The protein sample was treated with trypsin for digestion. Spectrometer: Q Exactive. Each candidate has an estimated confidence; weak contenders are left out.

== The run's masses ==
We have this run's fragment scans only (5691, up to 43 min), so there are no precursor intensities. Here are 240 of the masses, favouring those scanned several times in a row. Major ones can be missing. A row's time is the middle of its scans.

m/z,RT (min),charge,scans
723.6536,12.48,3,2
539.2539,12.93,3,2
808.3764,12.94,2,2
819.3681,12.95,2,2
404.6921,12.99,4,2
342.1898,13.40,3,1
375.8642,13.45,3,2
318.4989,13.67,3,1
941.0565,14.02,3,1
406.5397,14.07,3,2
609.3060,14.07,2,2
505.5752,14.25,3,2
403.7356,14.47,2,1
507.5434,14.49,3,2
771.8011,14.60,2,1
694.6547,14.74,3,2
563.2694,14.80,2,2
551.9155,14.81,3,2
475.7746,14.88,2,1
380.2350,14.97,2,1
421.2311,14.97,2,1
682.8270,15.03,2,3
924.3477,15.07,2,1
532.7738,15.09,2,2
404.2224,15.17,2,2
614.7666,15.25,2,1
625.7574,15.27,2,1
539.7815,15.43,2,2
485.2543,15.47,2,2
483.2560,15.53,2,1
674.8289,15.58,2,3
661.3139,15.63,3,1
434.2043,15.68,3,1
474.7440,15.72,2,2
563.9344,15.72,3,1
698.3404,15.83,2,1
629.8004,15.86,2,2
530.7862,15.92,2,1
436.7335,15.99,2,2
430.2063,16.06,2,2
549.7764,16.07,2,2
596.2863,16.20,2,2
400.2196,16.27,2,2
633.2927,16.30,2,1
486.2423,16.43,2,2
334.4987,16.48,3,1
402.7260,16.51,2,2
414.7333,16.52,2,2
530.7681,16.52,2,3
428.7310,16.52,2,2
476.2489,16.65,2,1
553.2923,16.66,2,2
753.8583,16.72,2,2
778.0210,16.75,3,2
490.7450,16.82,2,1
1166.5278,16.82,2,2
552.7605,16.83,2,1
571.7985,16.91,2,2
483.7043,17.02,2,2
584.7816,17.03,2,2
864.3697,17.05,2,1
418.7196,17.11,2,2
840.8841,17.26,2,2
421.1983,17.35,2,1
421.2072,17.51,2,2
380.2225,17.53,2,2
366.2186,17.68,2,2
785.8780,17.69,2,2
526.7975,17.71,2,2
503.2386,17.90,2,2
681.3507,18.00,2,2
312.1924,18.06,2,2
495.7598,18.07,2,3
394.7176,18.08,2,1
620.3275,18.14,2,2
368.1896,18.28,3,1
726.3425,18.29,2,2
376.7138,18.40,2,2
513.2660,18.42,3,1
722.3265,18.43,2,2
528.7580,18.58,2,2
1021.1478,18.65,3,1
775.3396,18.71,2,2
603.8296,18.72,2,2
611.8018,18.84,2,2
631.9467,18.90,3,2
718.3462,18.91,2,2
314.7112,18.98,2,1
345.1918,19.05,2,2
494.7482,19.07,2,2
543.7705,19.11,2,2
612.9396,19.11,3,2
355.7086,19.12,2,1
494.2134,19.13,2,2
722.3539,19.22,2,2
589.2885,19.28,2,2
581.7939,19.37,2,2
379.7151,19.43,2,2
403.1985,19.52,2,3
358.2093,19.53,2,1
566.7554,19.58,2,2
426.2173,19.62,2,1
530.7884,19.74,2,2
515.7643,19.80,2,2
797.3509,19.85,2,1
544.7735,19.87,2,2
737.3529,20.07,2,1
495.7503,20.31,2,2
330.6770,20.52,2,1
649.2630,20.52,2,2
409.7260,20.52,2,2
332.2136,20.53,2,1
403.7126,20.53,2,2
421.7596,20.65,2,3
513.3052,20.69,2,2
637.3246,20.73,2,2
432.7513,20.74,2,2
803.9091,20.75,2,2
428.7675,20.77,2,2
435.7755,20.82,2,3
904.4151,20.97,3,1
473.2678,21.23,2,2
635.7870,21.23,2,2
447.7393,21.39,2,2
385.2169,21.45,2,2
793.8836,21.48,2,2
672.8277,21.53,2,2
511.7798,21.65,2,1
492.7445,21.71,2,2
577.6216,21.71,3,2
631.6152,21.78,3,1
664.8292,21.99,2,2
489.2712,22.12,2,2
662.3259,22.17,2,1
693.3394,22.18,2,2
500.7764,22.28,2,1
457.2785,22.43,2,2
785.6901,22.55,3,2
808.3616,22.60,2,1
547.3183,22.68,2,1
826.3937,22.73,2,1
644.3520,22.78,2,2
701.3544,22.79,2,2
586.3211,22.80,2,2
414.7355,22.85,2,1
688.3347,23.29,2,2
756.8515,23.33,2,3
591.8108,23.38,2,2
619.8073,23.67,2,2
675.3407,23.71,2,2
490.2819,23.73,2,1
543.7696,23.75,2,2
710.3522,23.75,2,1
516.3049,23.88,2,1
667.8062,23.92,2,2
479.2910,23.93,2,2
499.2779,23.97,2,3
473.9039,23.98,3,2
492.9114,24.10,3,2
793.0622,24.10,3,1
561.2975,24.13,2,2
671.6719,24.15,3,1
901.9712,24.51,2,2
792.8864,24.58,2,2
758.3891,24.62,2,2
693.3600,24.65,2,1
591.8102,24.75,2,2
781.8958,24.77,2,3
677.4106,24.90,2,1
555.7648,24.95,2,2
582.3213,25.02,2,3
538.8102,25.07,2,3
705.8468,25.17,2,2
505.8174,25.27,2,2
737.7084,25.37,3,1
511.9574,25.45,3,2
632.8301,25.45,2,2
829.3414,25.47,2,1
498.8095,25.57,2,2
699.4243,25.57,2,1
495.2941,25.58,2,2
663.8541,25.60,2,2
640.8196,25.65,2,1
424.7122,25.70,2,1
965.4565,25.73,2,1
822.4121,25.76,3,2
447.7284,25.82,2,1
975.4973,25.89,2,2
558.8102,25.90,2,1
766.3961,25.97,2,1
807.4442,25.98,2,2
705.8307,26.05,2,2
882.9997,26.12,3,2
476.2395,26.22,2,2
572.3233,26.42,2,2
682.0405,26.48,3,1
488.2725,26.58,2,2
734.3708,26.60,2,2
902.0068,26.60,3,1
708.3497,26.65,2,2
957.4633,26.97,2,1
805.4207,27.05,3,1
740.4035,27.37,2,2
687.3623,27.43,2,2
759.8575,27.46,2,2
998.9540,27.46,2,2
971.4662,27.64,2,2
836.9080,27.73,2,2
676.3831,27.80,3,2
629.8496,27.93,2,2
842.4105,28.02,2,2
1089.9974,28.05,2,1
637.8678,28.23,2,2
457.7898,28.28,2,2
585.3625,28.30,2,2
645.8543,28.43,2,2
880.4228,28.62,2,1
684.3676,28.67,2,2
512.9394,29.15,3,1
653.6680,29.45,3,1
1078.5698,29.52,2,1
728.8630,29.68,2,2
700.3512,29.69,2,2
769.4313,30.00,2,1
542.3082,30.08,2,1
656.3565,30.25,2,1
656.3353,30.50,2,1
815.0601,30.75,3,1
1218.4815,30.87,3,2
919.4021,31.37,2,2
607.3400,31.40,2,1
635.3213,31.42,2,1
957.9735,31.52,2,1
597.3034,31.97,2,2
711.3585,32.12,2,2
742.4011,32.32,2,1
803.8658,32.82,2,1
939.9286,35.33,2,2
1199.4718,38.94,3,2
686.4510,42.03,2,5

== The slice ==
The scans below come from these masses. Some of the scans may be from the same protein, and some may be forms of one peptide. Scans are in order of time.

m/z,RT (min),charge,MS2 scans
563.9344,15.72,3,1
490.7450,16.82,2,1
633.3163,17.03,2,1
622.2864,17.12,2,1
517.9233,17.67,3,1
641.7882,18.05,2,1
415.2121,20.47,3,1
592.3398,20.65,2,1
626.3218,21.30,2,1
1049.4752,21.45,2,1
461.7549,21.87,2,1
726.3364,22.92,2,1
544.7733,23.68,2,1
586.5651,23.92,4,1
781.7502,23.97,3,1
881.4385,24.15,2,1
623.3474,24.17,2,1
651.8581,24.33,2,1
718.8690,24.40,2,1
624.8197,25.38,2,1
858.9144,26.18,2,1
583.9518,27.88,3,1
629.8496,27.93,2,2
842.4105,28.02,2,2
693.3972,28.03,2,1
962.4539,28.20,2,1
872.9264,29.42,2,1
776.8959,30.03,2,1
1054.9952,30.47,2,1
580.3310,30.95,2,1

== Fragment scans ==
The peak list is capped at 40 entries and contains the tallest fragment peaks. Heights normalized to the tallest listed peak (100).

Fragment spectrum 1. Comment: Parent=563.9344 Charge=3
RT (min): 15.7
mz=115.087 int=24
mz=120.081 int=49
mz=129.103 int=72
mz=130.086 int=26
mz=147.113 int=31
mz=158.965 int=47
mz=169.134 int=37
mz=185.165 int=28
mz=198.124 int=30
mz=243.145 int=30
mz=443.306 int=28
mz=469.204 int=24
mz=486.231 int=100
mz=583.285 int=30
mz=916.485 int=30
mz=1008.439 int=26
Rank 1: [+57.0215]-GKENPVTGNTC[+57.0215]DNVK
Certainty: 0.40
Competing matches: other (confidence 0.60)
Ions assigned: 129.103 = y(1)-H2O, 130.086 = y(1)-NH3, 147.113 = y(1), 243.145 = b(2), 469.204 = b(4)-NH3, 486.231 = b(4), 583.285 = b(5), 1008.439 = y(9)

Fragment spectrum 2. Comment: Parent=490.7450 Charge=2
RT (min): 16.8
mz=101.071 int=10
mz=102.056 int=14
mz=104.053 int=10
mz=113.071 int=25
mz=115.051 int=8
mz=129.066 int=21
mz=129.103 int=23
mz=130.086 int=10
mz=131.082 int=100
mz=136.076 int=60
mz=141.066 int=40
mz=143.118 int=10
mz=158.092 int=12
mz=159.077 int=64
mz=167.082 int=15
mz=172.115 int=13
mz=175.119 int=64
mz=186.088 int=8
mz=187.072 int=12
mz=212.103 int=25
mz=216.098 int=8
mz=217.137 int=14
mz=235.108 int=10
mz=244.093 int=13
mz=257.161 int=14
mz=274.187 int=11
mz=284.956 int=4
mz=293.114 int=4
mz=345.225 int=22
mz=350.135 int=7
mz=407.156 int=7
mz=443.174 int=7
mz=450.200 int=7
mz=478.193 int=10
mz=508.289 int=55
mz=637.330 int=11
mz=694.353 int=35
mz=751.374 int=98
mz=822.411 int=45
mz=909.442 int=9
Rank 1: ASAGGEYAVR
Certainty: 0.99
Ions assigned: 101.071 = internal-AG-CO, 102.056 = E immonium, 115.051 = internal-GG, 129.066 = internal-AG, 131.082 = a(2), 136.076 = Y immonium, 141.066 = b(2)-H2O, 158.092 = y(1)-NH3, 159.077 = b(2), 175.119 = y(1), 186.088 = internal-AGG, 187.072 = internal-GE, 212.103 = b(3)-H2O, 216.098 = internal-SAG, 235.108 = internal-YA, 244.093 = internal-GGE, 257.161 = y(2)-NH3, 274.187 = y(2), 293.114 = internal-EY, 345.225 = y(3), 350.135 = internal-GEY, 407.156 = internal-GGEY, 508.289 = y(4), 637.330 = y(5), 694.353 = y(6), 751.374 = y(7), 822.411 = y(8), 909.442 = y(9)

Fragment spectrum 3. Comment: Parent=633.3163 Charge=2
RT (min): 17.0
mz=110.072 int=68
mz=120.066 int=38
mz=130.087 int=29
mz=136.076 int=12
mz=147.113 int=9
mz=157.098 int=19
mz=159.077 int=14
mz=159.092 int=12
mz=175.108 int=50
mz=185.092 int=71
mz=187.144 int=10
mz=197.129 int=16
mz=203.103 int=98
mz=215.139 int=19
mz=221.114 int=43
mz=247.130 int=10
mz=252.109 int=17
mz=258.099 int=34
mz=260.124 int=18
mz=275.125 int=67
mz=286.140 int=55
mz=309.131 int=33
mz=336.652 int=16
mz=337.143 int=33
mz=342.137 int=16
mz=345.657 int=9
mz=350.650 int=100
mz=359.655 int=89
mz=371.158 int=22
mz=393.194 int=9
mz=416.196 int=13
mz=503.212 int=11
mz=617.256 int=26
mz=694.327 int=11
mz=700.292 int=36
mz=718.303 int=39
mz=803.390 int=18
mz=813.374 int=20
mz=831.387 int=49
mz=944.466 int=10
Rank 1: HHNNNTLITTT
Certainty: 0.99
Ions assigned: 110.072 = H immonium, 120.066 = y(1), 187.144 = internal-TL-CO, 197.129 = internal-TL-H2O, 203.103 = y(2)-H2O, 215.139 = internal-TL, 221.114 = y(2), 247.130 = a(2), 252.109 = internal-HN, 275.125 = b(2), 309.131 = b(5)++, 350.650 = b(6)-H2O++, 359.655 = b(6)++, 371.158 = b(3)-H2O, 416.196 = b(7)++, 503.212 = b(4), 617.256 = b(5), 700.292 = b(6)-H2O, 718.303 = b(6), 803.390 = a(7), 813.374 = b(7)-H2O, 831.387 = b(7), 944.466 = b(8)

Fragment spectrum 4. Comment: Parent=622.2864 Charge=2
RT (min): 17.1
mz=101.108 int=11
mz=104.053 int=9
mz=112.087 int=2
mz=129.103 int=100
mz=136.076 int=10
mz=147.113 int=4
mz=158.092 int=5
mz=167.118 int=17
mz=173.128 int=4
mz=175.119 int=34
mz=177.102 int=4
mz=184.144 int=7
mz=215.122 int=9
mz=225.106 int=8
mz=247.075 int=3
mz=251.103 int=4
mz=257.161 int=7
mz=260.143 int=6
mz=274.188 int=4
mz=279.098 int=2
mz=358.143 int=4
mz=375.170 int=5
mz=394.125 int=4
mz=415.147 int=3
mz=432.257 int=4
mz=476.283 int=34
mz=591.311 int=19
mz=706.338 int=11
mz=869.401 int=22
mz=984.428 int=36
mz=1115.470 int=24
Rank 1: KMDYDDTTVR
Certainty: 0.99
Ions assigned: 101.108 = a(1), 104.053 = M immonium, 112.087 = R-NH3 immonium, 136.076 = Y immonium, 158.092 = y(1)-NH3, 175.119 = y(1), 247.075 = internal-MD, 251.103 = internal-DY-CO, 257.161 = y(2)-NH3, 260.143 = b(2), 274.188 = y(2), 279.098 = internal-DY, 358.143 = b(3)-NH3, 375.170 = b(3), 394.125 = internal-DYD, 476.283 = y(4), 591.311 = y(5), 706.338 = y(6), 869.401 = y(7), 984.428 = y(8), 1115.470 = y(9)

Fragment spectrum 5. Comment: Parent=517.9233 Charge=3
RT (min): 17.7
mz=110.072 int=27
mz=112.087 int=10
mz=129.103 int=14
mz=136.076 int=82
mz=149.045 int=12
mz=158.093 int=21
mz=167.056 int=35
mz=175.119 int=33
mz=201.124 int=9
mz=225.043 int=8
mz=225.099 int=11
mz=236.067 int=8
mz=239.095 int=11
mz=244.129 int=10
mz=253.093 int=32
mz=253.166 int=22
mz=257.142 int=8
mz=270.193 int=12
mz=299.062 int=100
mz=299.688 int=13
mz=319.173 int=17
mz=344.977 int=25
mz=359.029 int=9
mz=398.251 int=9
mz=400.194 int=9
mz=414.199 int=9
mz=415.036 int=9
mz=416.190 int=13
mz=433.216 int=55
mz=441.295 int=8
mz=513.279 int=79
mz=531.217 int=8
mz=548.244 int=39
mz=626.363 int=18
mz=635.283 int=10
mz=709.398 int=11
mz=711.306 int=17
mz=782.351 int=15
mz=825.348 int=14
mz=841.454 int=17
Rank 1: IRQDLTNYDNGSR
Certainty: 0.99
Ions assigned: 112.087 = R-NH3 immonium, 136.076 = Y immonium, 158.093 = y(1)-NH3, 175.119 = y(1), 253.166 = b(2)-NH3, 257.142 = b(4)++, 270.193 = b(2), 319.173 = y(3), 398.251 = b(3), 400.194 = internal-RQD, 416.190 = y(4)-NH3, 433.216 = y(4), 513.279 = b(4), 531.217 = y(5)-NH3, 548.244 = y(5), 626.363 = b(5), 709.398 = b(6)-H2O, 711.306 = y(6), 825.348 = y(7), 841.454 = b(7)

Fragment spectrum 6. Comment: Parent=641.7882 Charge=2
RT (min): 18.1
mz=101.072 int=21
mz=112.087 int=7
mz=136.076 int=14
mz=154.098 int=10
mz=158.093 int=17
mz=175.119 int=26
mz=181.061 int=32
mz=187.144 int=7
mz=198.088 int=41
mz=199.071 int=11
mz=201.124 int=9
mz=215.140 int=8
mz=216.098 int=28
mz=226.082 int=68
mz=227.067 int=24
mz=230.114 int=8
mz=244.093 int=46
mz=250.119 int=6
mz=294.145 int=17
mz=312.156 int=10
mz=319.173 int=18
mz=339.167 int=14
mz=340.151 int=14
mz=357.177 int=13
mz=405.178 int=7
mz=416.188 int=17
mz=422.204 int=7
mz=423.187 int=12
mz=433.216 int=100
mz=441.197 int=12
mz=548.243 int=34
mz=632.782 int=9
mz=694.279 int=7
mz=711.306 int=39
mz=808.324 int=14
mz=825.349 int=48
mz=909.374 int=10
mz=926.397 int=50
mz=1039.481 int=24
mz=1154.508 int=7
Compared with scan 5, this peptide measures about 269.19 Da lighter. Shared peaks include scan 5's y(1), y(3), y(4), y(5), y(6) and y(7). Shifted by that mass: scan 5's b(4) to 244.093 (b(2) here), b(5) to 357.177 (b(3) here).
Rank 1: QDLTNYDNGSR
Certainty: 0.99
Ions assigned: 101.072 = a(1), 112.087 = R-NH3 immonium, 136.076 = Y immonium, 158.093 = y(1)-NH3, 175.119 = y(1), 187.144 = internal-LT-CO, 215.140 = internal-LT, 216.098 = a(2), 226.082 = b(2)-H2O, 227.067 = b(2)-NH3, 244.093 = b(2), 319.173 = y(3), 339.167 = b(3)-H2O, 340.151 = b(3)-NH3, 357.177 = b(3), 416.188 = y(4)-NH3, 433.216 = y(4), 441.197 = b(4)-NH3, 548.243 = y(5), 632.782 = precursor-H2O++, 694.279 = y(6)-NH3, 711.306 = y(6), 808.324 = y(7)-NH3, 825.349 = y(7), 909.374 = y(8)-NH3, 926.397 = y(8), 1039.481 = y(9), 1154.508 = y(10)

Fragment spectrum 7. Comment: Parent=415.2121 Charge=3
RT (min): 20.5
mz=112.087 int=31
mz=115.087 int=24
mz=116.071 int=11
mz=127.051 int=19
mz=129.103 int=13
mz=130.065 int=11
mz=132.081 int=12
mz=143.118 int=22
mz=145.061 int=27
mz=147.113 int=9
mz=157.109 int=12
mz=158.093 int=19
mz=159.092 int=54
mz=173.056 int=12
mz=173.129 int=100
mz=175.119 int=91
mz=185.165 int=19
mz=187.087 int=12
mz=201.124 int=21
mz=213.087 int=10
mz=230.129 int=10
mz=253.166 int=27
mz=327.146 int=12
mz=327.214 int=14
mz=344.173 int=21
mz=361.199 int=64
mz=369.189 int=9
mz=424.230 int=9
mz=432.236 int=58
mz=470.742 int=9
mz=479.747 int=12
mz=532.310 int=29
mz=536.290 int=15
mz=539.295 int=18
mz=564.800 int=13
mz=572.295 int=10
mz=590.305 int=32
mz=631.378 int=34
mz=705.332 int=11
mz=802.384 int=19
Rank 1: DGLRPDGTAWR
Certainty: 0.99
Ions assigned: 112.087 = R-NH3 immonium, 145.061 = a(2), 157.109 = y(1)-H2O, 158.093 = y(1)-NH3, 159.092 = W immonium, 173.056 = b(2), 175.119 = y(1), 213.087 = internal-PD, 327.214 = internal-GLR, 344.173 = y(2)-NH3, 361.199 = y(2), 369.189 = internal-RPD, 424.230 = b(4)-H2O, 432.236 = y(3), 470.742 = y(8)-H2O++, 479.747 = y(8)++, 536.290 = y(9)++, 539.295 = b(5), 564.800 = y(10)++, 572.295 = y(5)-H2O, 590.305 = y(5), 705.332 = y(6), 802.384 = y(7)

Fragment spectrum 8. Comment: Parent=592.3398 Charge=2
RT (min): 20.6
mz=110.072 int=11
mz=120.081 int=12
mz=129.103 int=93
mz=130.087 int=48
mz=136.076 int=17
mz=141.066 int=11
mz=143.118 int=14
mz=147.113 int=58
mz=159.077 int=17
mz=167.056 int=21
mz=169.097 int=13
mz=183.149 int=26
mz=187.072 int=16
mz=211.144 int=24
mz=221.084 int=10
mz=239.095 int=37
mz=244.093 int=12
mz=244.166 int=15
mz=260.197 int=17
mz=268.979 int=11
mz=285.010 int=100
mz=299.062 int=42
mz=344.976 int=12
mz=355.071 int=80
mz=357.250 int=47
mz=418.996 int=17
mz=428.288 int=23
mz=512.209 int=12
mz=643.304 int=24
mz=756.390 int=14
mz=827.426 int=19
Rank 1: KGNDDLIAPLK
Certainty: 0.99
Ions assigned: 129.103 = y(1)-H2O, 130.087 = y(1)-NH3, 147.113 = y(1), 169.097 = b(2)-NH3, 260.197 = y(2), 357.250 = y(3), 428.288 = y(4), 512.209 = b(5)-H2O, 643.304 = b(6), 756.390 = b(7), 827.426 = b(8)

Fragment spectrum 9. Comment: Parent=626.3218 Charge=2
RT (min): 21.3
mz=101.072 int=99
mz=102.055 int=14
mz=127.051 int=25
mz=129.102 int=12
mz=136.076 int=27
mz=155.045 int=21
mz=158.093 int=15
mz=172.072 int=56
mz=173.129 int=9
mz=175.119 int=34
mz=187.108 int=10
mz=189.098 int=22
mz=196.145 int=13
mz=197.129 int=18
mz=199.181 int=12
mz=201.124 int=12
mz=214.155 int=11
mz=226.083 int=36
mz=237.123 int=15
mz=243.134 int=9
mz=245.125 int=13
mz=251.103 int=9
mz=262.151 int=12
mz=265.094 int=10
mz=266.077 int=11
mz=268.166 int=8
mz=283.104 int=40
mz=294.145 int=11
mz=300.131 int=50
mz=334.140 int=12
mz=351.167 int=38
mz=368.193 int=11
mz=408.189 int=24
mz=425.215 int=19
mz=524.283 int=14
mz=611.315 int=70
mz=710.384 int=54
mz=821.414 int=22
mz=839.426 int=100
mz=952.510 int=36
Rank 1: GNQIEVSVYSR
Certainty: 0.99
Ions assigned: 101.072 = Q immonium, 102.055 = E immonium, 136.076 = Y immonium, 155.045 = b(2)-NH3, 158.093 = y(1)-NH3, 172.072 = b(2), 175.119 = y(1), 187.108 = internal-VS, 243.134 = internal-IE, 245.125 = y(2)-NH3, 251.103 = internal-YS, 262.151 = y(2), 283.104 = b(3)-NH3, 300.131 = b(3), 408.189 = y(3)-NH3, 425.215 = y(3), 524.283 = y(4), 611.315 = y(5), 710.384 = y(6), 821.414 = y(7)-H2O, 839.426 = y(7), 952.510 = y(8)

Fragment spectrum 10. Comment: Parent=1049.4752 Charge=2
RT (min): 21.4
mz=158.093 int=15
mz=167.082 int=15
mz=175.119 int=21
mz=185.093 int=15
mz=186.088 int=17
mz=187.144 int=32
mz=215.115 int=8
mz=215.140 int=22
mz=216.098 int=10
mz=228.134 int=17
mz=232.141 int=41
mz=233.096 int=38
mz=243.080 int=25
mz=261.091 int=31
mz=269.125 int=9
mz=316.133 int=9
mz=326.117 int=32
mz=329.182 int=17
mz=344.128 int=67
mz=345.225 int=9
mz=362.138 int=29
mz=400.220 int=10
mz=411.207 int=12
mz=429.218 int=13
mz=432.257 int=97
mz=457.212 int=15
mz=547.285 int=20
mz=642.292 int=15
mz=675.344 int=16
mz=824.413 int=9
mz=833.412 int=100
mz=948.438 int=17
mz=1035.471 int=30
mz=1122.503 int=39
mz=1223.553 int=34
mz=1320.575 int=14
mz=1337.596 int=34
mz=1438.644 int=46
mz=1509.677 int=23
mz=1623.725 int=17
Rank 1: EMTLNATNTSSDGTQDSIGR
Certainty: 0.99
Ions assigned: 158.093 = y(1)-NH3, 175.119 = y(1), 186.088 = internal-NA, 187.144 = internal-TL-CO, 215.115 = y(2)-NH3, 215.140 = internal-TL, 216.098 = internal-TN, 228.134 = internal-LN, 232.141 = y(2), 233.096 = a(2), 243.080 = b(2)-H2O, 261.091 = b(2), 329.182 = internal-TLN, 344.128 = b(3)-H2O, 345.225 = y(3), 362.138 = b(3), 400.220 = internal-TLNA, 432.257 = y(4), 457.212 = b(4)-H2O, 547.285 = y(5), 642.292 = b(6)-H2O, 675.344 = y(6), 833.412 = y(8), 948.438 = y(9), 1035.471 = y(10), 1122.503 = y(11), 1223.553 = y(12), 1320.575 = y(13)-NH3, 1337.596 = y(13), 1438.644 = y(14), 1509.677 = y(15), 1623.725 = y(16)

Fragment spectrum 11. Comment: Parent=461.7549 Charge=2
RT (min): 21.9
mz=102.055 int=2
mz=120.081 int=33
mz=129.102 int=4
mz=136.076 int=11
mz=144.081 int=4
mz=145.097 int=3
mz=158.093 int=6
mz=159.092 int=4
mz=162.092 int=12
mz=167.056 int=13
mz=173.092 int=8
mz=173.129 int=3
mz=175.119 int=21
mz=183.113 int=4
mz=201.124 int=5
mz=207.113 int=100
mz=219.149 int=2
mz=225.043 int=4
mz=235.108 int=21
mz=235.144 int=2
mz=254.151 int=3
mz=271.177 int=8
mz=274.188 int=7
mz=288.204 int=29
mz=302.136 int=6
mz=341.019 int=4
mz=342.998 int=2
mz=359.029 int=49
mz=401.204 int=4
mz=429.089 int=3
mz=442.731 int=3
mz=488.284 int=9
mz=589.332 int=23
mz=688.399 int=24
Rank 1: SFVTAEIR
Certainty: 0.99
Ions assigned: 102.055 = E immonium, 120.081 = F immonium, 145.097 = internal-TA-CO, 158.093 = y(1)-NH3, 173.092 = internal-TA, 173.129 = internal-VT-CO, 175.119 = y(1), 183.113 = internal-VT-H2O, 201.124 = internal-VT, 207.113 = a(2), 235.108 = b(2), 271.177 = y(2)-NH3, 288.204 = y(2), 302.136 = internal-TAE, 401.204 = internal-VTAE, 488.284 = y(4), 589.332 = y(5), 688.399 = y(6)

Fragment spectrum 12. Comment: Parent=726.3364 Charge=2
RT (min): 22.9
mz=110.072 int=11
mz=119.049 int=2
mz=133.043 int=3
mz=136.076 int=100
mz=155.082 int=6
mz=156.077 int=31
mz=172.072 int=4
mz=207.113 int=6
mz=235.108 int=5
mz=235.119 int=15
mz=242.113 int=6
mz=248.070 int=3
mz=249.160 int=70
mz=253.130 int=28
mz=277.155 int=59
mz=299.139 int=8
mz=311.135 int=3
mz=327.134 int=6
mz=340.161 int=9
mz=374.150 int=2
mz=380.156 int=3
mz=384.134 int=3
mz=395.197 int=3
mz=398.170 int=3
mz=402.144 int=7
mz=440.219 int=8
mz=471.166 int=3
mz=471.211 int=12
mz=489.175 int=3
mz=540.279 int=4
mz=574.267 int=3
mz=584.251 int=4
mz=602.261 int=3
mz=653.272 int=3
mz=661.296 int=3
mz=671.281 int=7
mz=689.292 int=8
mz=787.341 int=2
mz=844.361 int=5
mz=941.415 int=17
Rank 1: LYYAPGSC[+57.0215]SLSPH
Certainty: 0.99
Ions assigned: 110.072 = H immonium, 133.043 = C(cam) immonium, 136.076 = Y immonium, 155.082 = internal-PG, 156.077 = y(1), 207.113 = internal-YA-CO, 235.108 = internal-YA, 235.119 = y(2)-H2O, 242.113 = internal-PGS, 248.070 = internal-SC[+57.0215], 249.160 = a(2), 253.130 = y(2), 277.155 = b(2), 299.139 = internal-YY-CO, 327.134 = internal-YY, 340.161 = y(3), 398.170 = internal-YYA, 402.144 = internal-PGSC[+57.0215], 440.219 = b(3), 471.211 = y(9)++, 489.175 = internal-PGSC[+57.0215]S, 540.279 = y(5), 602.261 = internal-PGSC[+57.0215]SL, 787.341 = y(7), 844.361 = y(8), 941.415 = y(9)

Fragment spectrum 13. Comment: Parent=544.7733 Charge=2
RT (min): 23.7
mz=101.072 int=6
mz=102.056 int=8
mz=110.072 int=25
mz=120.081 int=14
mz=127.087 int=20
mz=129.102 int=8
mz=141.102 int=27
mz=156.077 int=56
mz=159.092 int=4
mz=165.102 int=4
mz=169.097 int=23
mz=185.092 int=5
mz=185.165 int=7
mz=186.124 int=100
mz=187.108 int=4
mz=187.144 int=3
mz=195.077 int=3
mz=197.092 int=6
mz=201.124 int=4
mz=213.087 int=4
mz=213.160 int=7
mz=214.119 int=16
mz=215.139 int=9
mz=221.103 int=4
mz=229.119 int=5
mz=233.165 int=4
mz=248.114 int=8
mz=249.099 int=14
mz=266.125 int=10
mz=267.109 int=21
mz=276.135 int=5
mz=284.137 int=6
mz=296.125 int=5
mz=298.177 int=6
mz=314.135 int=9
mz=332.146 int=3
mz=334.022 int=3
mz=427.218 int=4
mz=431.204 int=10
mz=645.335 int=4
Rank 1: NVETTLFQH
Certainty: 0.99
Ions assigned: 101.072 = Q immonium, 102.056 = E immonium, 110.072 = H immonium, 120.081 = F immonium, 156.077 = y(1), 186.124 = a(2), 187.144 = internal-TL-CO, 197.092 = b(2)-NH3, 201.124 = internal-VE-CO, 214.119 = b(2), 215.139 = internal-TL, 229.119 = internal-VE, 266.125 = y(2)-H2O, 267.109 = y(2)-NH3, 276.135 = internal-FQ, 284.137 = y(2), 314.135 = internal-ETT-H2O, 332.146 = internal-ETT, 431.204 = y(3), 645.335 = y(5)

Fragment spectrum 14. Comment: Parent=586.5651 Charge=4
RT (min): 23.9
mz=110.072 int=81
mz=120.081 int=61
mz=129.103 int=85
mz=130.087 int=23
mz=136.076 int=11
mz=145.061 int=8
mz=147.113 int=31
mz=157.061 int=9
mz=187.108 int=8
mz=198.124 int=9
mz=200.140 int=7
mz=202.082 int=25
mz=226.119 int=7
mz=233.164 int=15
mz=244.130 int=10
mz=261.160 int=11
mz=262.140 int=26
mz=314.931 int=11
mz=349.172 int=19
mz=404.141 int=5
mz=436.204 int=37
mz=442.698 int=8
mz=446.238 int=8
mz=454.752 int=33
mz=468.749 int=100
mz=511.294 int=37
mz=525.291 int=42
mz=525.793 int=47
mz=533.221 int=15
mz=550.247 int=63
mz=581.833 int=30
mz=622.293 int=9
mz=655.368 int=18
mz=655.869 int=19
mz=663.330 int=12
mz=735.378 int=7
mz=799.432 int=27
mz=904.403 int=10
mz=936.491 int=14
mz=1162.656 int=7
Rank 1: KSVLAADNHLIFIGSNINSSDK
Certainty: 0.99
Ions assigned: 110.072 = H immonium, 120.081 = F immonium, 129.103 = y(1)-H2O, 130.087 = y(1)-NH3, 145.061 = internal-GS, 147.113 = y(1), 187.108 = internal-SV, 198.124 = b(2)-H2O, 202.082 = internal-SN, 233.164 = internal-IF-CO, 244.130 = y(2)-H2O, 261.160 = internal-IF, 262.140 = y(2), 349.172 = y(3), 404.141 = internal-NSSD, 436.204 = y(4), 468.749 = b(9)++, 525.291 = b(10)++, 525.793 = b(10)++ 13C, 533.221 = y(5)-NH3, 550.247 = y(5), 581.833 = b(11)++, 655.368 = b(12)++, 655.869 = b(12)++ 13C, 663.330 = y(6), 799.432 = b(8), 904.403 = y(9)-NH3, 936.491 = b(9), 1162.656 = b(11)

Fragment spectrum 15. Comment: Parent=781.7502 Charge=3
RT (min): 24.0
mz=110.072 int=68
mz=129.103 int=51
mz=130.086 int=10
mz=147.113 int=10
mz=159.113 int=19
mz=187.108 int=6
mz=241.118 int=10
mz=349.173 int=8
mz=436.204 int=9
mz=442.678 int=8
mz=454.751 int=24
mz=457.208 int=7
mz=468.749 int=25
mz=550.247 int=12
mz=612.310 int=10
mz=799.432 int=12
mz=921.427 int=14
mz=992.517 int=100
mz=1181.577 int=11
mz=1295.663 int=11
The same neutral mass as scan 14, at another charge and at about the same time. Recurring here: that scan's b(8), b(9)++, y(1), y(3), y(4) and y(5).
Rank 1: KSVLAADNHLIFIGSNINSSDK
Certainty: 0.90
Ions assigned: 110.072 = H immonium, 129.103 = y(1)-H2O, 130.086 = y(1)-NH3, 147.113 = y(1), 159.113 = internal-SV-CO, 187.108 = internal-SV, 349.173 = y(3), 436.204 = y(4), 468.749 = b(9)++, 550.247 = y(5), 799.432 = b(8), 921.427 = y(9), 1181.577 = y(11)

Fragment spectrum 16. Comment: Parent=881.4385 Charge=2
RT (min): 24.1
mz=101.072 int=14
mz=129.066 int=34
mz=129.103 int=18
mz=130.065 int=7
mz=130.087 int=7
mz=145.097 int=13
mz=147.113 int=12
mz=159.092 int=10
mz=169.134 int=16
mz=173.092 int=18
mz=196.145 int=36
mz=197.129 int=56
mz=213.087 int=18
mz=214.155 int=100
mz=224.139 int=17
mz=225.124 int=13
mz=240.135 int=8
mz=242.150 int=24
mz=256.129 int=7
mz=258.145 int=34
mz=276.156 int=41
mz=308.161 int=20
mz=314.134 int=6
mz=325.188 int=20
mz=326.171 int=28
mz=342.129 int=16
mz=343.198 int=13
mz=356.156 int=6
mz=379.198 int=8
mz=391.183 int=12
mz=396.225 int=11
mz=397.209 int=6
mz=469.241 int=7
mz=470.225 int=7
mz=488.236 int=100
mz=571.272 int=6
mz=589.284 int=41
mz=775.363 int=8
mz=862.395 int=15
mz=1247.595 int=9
Rank 1: QITATGGGTLSWTPDEK
Certainty: 0.99
Ions assigned: 101.072 = a(1), 129.103 = y(1)-H2O, 130.087 = y(1)-NH3, 145.097 = internal-TA-CO, 147.113 = y(1), 159.092 = W immonium, 173.092 = internal-TA, 213.087 = internal-PD, 214.155 = a(2), 224.139 = b(2)-H2O, 225.124 = b(2)-NH3, 242.150 = b(2), 258.145 = y(2)-H2O, 276.156 = y(2), 314.134 = internal-TPD, 325.188 = b(3)-H2O, 326.171 = b(3)-NH3, 342.129 = internal-PDE, 343.198 = b(3), 391.183 = y(3), 396.225 = b(4)-H2O, 397.209 = b(4)-NH3, 470.225 = y(4)-H2O, 488.236 = y(4), 571.272 = y(5)-H2O, 589.284 = y(5), 775.363 = y(6), 862.395 = y(7), 1247.595 = y(12)

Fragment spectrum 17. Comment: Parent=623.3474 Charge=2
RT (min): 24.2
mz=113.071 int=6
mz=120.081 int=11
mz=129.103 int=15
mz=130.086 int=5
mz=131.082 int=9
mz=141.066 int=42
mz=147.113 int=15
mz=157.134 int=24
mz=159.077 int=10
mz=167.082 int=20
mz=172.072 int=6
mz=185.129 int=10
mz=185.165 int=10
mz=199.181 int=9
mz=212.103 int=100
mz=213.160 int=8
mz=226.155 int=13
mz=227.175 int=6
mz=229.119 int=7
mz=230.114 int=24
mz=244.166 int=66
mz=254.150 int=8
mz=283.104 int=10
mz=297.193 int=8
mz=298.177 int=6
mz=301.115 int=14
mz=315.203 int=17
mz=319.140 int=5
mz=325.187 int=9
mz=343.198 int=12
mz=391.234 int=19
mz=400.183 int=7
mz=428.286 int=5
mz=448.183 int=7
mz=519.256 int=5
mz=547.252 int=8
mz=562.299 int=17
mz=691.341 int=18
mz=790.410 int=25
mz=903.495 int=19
Rank 1: GTAILVEGNFPK
Certainty: 0.99
Ions assigned: 120.081 = F immonium, 129.103 = y(1)-H2O, 130.086 = y(1)-NH3, 131.082 = a(2), 141.066 = b(2)-H2O, 147.113 = y(1), 157.134 = internal-AI-CO, 159.077 = b(2), 172.072 = internal-GN, 185.129 = internal-AI, 185.165 = internal-LV-CO, 199.181 = internal-IL-CO, 212.103 = b(3)-H2O, 213.160 = internal-LV, 226.155 = y(2)-H2O, 227.175 = internal-IL, 229.119 = internal-VE, 230.114 = b(3), 244.166 = y(2), 283.104 = internal-EGN-H2O, 301.115 = internal-EGN, 315.203 = a(4), 319.140 = internal-GNF, 325.187 = b(4)-H2O, 343.198 = b(4), 391.234 = y(3), 400.183 = internal-VEGN, 448.183 = internal-EGNF, 562.299 = y(5), 691.341 = y(6), 790.410 = y(7), 903.495 = y(8)

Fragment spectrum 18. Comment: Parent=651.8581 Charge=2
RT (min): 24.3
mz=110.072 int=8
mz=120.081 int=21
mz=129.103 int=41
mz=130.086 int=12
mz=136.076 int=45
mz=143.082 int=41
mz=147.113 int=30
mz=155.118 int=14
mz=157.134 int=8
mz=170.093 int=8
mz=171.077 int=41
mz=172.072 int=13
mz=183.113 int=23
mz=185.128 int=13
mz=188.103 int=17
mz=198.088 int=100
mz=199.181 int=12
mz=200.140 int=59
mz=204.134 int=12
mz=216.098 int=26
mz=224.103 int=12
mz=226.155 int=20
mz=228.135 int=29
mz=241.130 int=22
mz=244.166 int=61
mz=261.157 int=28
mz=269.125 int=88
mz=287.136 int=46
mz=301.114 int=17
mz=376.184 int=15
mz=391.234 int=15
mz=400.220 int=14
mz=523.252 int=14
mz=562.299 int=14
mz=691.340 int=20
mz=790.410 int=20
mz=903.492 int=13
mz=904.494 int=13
Relative to scan 17, this peptide measures about 57.02 Da heavier. Shared peaks include that scan's y(1), y(2), y(3), y(5), y(6), y(7) and y(8). Shifted by that mass: that scan's b(2) to 216.098, b(3) to 287.136, b(4) to 400.220.
Rank 1: [+57.0215]-GTAILVEGNFPK
Certainty: 0.75
Competing matches: other (confidence 0.25)
Ions assigned: 120.081 = F immonium, 129.103 = y(1)-H2O, 130.086 = y(1)-NH3, 147.113 = y(1), 157.134 = internal-AI-CO, 172.072 = internal-GN, 185.128 = internal-AI, 188.103 = a(2), 198.088 = b(2)-H2O, 216.098 = b(2), 226.155 = y(2)-H2O, 244.166 = y(2), 269.125 = b(3)-H2O, 287.136 = b(3), 301.114 = internal-EGN, 391.234 = y(3), 400.220 = b(4), 562.299 = y(5), 691.340 = y(6), 790.410 = y(7), 903.492 = y(8), 904.494 = y(8) 13C

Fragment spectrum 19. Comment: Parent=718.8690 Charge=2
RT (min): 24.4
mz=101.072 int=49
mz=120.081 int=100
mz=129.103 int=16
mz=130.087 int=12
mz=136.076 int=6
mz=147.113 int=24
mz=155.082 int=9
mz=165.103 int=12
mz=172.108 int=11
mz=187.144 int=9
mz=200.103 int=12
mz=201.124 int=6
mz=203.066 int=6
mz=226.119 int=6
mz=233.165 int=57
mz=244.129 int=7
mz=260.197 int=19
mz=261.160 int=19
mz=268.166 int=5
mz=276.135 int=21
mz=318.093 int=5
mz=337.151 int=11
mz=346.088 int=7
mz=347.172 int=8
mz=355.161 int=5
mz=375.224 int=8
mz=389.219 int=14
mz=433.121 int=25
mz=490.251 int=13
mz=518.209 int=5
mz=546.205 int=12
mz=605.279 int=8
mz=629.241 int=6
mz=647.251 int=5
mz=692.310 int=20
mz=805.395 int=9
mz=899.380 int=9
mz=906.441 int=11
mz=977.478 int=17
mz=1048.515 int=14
Rank 1: LFQAATLSDDDIK
Certainty: 0.99
Ions assigned: 101.072 = Q immonium, 120.081 = F immonium, 129.103 = y(1)-H2O, 130.087 = y(1)-NH3, 147.113 = y(1), 172.108 = internal-QA-CO, 200.103 = internal-QA, 201.124 = internal-LS, 203.066 = internal-SD, 226.119 = internal-AAT-H2O, 233.165 = a(2), 244.129 = internal-AAT, 260.197 = y(2), 261.160 = b(2), 276.135 = internal-FQ, 318.093 = internal-SDD, 346.088 = internal-DDD, 347.172 = internal-FQA, 375.224 = y(3), 389.219 = b(3), 433.121 = internal-SDDD, 490.251 = y(4), 605.279 = y(5), 692.310 = y(6), 805.395 = y(7), 906.441 = y(8), 977.478 = y(9), 1048.515 = y(10)

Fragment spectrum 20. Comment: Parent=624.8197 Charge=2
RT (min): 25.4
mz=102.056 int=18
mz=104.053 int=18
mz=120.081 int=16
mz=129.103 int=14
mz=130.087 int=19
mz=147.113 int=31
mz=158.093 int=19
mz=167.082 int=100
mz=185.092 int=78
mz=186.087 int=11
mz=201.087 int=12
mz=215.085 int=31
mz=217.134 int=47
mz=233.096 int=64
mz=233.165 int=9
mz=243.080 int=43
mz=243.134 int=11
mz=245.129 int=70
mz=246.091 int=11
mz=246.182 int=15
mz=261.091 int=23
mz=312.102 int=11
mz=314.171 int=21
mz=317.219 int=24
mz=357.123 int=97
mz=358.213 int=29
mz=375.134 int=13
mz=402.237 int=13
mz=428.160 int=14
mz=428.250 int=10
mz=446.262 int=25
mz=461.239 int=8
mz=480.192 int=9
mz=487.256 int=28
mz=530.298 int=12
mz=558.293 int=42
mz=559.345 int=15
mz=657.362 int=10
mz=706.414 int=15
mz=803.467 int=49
Rank 1: EMNAPFIEAVK
Certainty: 0.99
Ions assigned: 102.056 = a(1), 104.053 = M immonium, 120.081 = F immonium, 129.103 = y(1)-H2O, 130.087 = y(1)-NH3, 147.113 = y(1), 158.093 = internal-NA-CO, 186.087 = internal-NA, 201.087 = internal-EA, 217.134 = internal-PF-CO, 233.096 = a(2), 243.080 = b(2)-H2O, 243.134 = internal-IE, 245.129 = internal-PF, 246.091 = internal-MN, 246.182 = y(2), 261.091 = b(2), 314.171 = internal-IEA, 317.219 = y(3), 357.123 = b(3)-H2O, 358.213 = internal-PFI, 375.134 = b(3), 402.237 = y(7)++, 428.160 = b(4)-H2O, 428.250 = y(4)-H2O, 446.262 = y(4), 461.239 = internal-FIEA, 487.256 = internal-PFIE, 558.293 = internal-PFIEA, 559.345 = y(5), 657.362 = internal-PFIEAV, 706.414 = y(6), 803.467 = y(7)

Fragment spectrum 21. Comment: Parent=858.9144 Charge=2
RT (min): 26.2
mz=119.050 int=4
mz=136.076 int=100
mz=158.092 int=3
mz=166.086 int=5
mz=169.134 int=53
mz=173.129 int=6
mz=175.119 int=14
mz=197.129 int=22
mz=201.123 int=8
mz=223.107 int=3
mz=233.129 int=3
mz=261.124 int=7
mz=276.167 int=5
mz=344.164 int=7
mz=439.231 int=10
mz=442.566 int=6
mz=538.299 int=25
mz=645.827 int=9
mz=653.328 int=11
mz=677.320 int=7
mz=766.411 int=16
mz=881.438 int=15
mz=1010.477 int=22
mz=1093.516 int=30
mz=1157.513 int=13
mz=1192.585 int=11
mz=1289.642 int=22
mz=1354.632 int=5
Rank 1: LSYPVM[+15.9949]EDLDVYTR
Certainty: 0.99
Ions assigned: 136.076 = Y immonium, 158.092 = y(1)-NH3, 169.134 = internal-PV-CO, 173.129 = a(2), 175.119 = y(1), 197.129 = internal-PV, 201.123 = b(2), 233.129 = internal-YP-CO, 261.124 = internal-YP, 276.167 = y(2), 344.164 = internal-PVM[+15.9949], 439.231 = y(3), 538.299 = y(4), 653.328 = y(5), 677.320 = y(11)++, 766.411 = y(6), 881.438 = y(7), 1010.477 = y(8), 1093.516 = y(9)-CH4SO, 1157.513 = y(9), 1192.585 = y(10)-CH4SO, 1289.642 = y(11)-CH4SO

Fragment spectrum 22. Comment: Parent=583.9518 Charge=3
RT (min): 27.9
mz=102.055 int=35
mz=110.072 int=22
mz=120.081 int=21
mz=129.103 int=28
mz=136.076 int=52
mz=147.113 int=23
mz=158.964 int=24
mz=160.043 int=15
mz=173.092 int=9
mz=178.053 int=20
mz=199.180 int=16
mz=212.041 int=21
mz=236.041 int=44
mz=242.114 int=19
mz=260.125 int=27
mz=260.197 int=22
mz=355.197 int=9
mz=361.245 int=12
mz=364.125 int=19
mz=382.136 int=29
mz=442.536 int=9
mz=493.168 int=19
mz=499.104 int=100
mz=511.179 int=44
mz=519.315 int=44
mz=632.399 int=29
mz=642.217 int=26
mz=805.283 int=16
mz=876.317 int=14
Rank 1: EDHEMYAELISATLK
Certainty: 0.99
Ions assigned: 102.055 = a(1), 110.072 = H immonium, 129.103 = y(1)-H2O, 136.076 = Y immonium, 147.113 = y(1), 173.092 = internal-AT, 242.114 = internal-SAT-H2O, 260.125 = internal-SAT, 260.197 = y(2), 361.245 = y(3), 364.125 = b(3)-H2O, 382.136 = b(3), 493.168 = b(4)-H2O, 511.179 = b(4), 519.315 = y(5), 632.399 = y(6), 642.217 = b(5), 805.283 = b(6), 876.317 = b(7)

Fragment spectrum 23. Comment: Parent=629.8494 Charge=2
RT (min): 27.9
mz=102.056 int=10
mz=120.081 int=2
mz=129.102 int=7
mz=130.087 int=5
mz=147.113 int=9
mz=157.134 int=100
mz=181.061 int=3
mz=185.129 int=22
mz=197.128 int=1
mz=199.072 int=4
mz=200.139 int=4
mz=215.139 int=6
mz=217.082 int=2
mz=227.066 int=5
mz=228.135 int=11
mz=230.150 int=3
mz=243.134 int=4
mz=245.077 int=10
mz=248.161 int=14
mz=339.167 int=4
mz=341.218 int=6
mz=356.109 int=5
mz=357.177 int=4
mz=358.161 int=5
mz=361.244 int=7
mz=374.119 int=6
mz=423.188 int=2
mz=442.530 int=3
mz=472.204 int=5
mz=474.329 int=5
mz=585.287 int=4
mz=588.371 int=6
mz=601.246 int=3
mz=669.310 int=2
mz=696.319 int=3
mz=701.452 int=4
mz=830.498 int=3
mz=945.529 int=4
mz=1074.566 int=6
Rank 1: AIEDELNLLTK
Certainty: 0.99
Ions assigned: 102.056 = E immonium, 129.102 = y(1)-H2O, 130.087 = y(1)-NH3, 147.113 = y(1), 157.134 = a(2), 185.129 = b(2), 197.128 = internal-LT-H2O, 200.139 = internal-LN-CO, 215.139 = internal-LT, 217.082 = internal-ED-CO, 227.066 = internal-ED-H2O, 228.135 = internal-LN, 230.150 = y(2)-H2O, 243.134 = internal-IE, 245.077 = internal-ED, 248.161 = y(2), 339.167 = internal-ELN-H2O, 341.218 = internal-LNL, 356.109 = internal-EDE-H2O, 357.177 = internal-ELN, 358.161 = internal-IED, 361.244 = y(3), 374.119 = internal-EDE, 472.204 = internal-DELN, 474.329 = y(4), 588.371 = y(5), 701.452 = y(6), 830.498 = y(7), 945.529 = y(8), 1074.566 = y(9)

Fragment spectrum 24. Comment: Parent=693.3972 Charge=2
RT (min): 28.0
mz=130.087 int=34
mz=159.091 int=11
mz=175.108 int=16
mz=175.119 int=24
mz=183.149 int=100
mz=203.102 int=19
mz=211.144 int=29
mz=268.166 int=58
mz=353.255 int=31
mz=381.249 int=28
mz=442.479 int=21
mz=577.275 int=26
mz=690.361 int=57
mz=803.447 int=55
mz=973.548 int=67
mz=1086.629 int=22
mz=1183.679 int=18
Rank 1: TTPIGLIISPSMR
Certainty: 0.99
Ions assigned: 175.108 = a(2), 175.119 = y(1), 183.149 = internal-PI-CO, 203.102 = b(2), 211.144 = internal-PI, 268.166 = internal-PIG, 381.249 = internal-PIGL, 577.275 = y(5), 690.361 = y(6), 803.447 = y(7), 973.548 = y(9), 1086.629 = y(10), 1183.679 = y(11)

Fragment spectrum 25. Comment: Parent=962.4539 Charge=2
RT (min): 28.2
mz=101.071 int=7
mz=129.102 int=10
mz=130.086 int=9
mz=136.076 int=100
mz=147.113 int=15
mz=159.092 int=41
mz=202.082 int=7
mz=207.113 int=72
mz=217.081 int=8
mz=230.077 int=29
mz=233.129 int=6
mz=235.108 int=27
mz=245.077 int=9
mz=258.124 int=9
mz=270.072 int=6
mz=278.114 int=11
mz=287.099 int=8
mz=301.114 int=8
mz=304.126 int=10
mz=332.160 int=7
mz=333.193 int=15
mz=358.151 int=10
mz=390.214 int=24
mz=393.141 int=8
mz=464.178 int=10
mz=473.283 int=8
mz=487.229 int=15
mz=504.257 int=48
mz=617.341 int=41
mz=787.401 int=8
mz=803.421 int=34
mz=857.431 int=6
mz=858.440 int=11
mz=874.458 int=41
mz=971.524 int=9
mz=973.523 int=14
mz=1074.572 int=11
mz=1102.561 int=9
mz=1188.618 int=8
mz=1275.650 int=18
Rank 1: AYNDGQSNTVAWLNGWK
Certainty: 0.99
Ions assigned: 101.071 = Q immonium, 129.102 = y(1)-H2O, 130.086 = y(1)-NH3, 136.076 = Y immonium, 147.113 = y(1), 159.092 = W immonium, 202.082 = internal-SN, 207.113 = a(2), 230.077 = internal-ND, 235.108 = b(2), 258.124 = internal-AW, 278.114 = internal-YN, 287.099 = internal-NDG, 301.114 = internal-DGQ, 333.193 = y(2), 358.151 = internal-NGW, 390.214 = y(3), 393.141 = internal-YND, 464.178 = b(4), 487.229 = y(4)-NH3, 504.257 = y(4), 617.341 = y(5), 803.421 = y(6), 857.431 = y(7)-NH3, 874.458 = y(7), 973.523 = y(8), 1074.572 = y(9), 1188.618 = y(10), 1275.650 = y(11)

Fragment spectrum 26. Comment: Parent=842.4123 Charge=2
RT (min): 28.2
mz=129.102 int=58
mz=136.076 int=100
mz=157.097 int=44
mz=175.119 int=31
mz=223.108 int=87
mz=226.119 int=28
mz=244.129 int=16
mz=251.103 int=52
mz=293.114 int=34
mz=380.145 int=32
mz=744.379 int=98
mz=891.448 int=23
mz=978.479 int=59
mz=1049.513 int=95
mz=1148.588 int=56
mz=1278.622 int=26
Rank 1: GVSYEVASFPWAASGR
Certainty: 0.99
Ions assigned: 129.102 = a(2), 136.076 = Y immonium, 157.097 = b(2), 175.119 = y(1), 223.108 = internal-SY-CO, 226.119 = b(3)-H2O, 244.129 = b(3), 251.103 = internal-SY, 293.114 = internal-YE, 380.145 = internal-SYE, 744.379 = y(7), 891.448 = y(8), 978.479 = y(9), 1049.513 = y(10), 1148.588 = y(11)

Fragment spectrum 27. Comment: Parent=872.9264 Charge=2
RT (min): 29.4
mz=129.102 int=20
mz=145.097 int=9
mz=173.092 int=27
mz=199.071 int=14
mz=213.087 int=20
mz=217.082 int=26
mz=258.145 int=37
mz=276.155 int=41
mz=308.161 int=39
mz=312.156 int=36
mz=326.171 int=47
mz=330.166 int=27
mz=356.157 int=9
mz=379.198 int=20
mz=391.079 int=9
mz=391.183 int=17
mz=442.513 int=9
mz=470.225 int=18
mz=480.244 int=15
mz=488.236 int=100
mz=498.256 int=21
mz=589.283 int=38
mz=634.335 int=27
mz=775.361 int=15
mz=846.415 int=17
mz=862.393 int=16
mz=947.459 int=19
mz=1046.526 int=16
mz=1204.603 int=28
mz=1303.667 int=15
Relative to scan 16, this peptide measures about 17.02 Da lighter. Recurring here: scan 16's y(2), y(3), y(4), y(5), y(6) and y(7). Shifted by that mass: that scan's b(3) to 326.171.
Rank 1: [-17.0265]-QITATGGGTLSWTPDEK
Certainty: 0.99
Ions assigned: 129.102 = y(1)-H2O, 145.097 = internal-TA-CO, 173.092 = internal-TA, 213.087 = internal-PD, 258.145 = y(2)-H2O, 276.155 = y(2), 308.161 = b(3)-H2O, 326.171 = b(3), 379.198 = b(4)-H2O, 391.183 = y(3), 470.225 = y(4)-H2O, 480.244 = b(5)-H2O, 488.236 = y(4), 498.256 = b(5), 589.283 = y(5), 775.361 = y(6), 862.393 = y(7)
Apparently also in the isolation window: DTLIVSAVTPDLNMTR [z=2] - 217.082 = b(2), 330.166 = b(3), 634.335 = y(5), 846.415 = y(7), 947.459 = y(8), 1046.526 = y(9), 1204.603 = y(11), 1303.667 = y(12)

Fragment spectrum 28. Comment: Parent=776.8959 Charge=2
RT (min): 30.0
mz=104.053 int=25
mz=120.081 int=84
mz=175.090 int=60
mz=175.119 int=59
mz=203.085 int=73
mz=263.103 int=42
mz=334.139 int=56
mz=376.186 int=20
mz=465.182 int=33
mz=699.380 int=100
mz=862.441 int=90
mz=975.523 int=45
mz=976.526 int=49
Rank 1: MAFDLIYPANLER
Certainty: 0.99
Ions assigned: 104.053 = M immonium, 120.081 = F immonium, 175.090 = a(2), 175.119 = y(1), 203.085 = b(2), 263.103 = internal-FD, 334.139 = internal-AFD, 376.186 = internal-FDL, 465.182 = b(4), 699.380 = y(6), 862.441 = y(7), 975.523 = y(8), 976.526 = y(8) 13C

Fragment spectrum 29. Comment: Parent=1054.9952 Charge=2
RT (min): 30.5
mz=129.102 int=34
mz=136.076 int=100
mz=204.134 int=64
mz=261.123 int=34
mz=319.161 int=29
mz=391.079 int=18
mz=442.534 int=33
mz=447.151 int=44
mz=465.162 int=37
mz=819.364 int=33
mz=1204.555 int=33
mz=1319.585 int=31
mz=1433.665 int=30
Rank 1: EGYDVILDANTVPYFADGK with a sodium ion in place of a proton (+21.982 Da); the site is not settled
Certainty: 0.40
Competing matches: other (confidence 0.60)
Ions assigned: 129.102 = y(1)-H2O, 136.076 = Y immonium, 204.134 = y(2), 261.123 = internal-PY, 447.151 = b(4)-H2O, 465.162 = b(4), 819.364 = y(7), 1204.555 = y(11), 1319.585 = y(12)

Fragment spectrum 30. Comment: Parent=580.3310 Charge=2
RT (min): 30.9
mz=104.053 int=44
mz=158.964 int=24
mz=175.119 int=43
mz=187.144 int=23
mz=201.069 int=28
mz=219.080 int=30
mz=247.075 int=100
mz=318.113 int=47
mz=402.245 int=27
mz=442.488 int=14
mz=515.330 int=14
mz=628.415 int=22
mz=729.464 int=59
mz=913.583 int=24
Rank 1: MDALTLLLNR
Certainty: 0.99
Ions assigned: 104.053 = M immonium, 175.119 = y(1), 219.080 = a(2), 247.075 = b(2), 318.113 = b(3), 402.245 = y(3), 515.330 = y(4), 628.415 = y(5), 729.464 = y(6), 913.583 = y(8)

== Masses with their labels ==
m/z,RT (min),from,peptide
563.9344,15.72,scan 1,[+57.0215]-GKENPVTGNTC[+57.0215]DNVK (only a guess)
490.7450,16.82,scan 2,ASAGGEYAVR
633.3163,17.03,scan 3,HHNNNTLITTT
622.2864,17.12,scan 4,KMDYDDTTVR
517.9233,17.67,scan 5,IRQDLTNYDNGSR
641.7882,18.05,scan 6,QDLTNYDNGSR
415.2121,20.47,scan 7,DGLRPDGTAWR
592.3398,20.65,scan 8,KGNDDLIAPLK
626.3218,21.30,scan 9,GNQIEVSVYSR
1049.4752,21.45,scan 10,EMTLNATNTSSDGTQDSIGR
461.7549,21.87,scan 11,SFVTAEIR
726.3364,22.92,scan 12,LYYAPGSC[+57.0215]SLSPH
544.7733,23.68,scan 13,NVETTLFQH
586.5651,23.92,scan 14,KSVLAADNHLIFIGSNINSSDK
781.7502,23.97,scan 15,KSVLAADNHLIFIGSNINSSDK
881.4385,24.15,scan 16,QITATGGGTLSWTPDEK
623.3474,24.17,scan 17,GTAILVEGNFPK
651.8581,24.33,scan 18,[+57.0215]-GTAILVEGNFPK (uncertain)
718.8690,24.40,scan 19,LFQAATLSDDDIK
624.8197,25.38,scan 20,EMNAPFIEAVK
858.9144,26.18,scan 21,LSYPVM[+15.9949]EDLDVYTR
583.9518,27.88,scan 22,EDHEMYAELISATLK
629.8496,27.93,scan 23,AIEDELNLLTK
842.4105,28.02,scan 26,GVSYEVASFPWAASGR
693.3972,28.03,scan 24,TTPIGLIISPSMR
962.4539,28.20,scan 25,AYNDGQSNTVAWLNGWK
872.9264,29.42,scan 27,[-17.0265]-QITATGGGTLSWTPDEK
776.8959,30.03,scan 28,MAFDLIYPANLER
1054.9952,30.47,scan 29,"EGYDVILDANTVPYFADGK, carrying a sodium ion in place of a proton (+21.982 Da) at an undetermined site (only a guess)"
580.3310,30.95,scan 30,MDALTLLLNR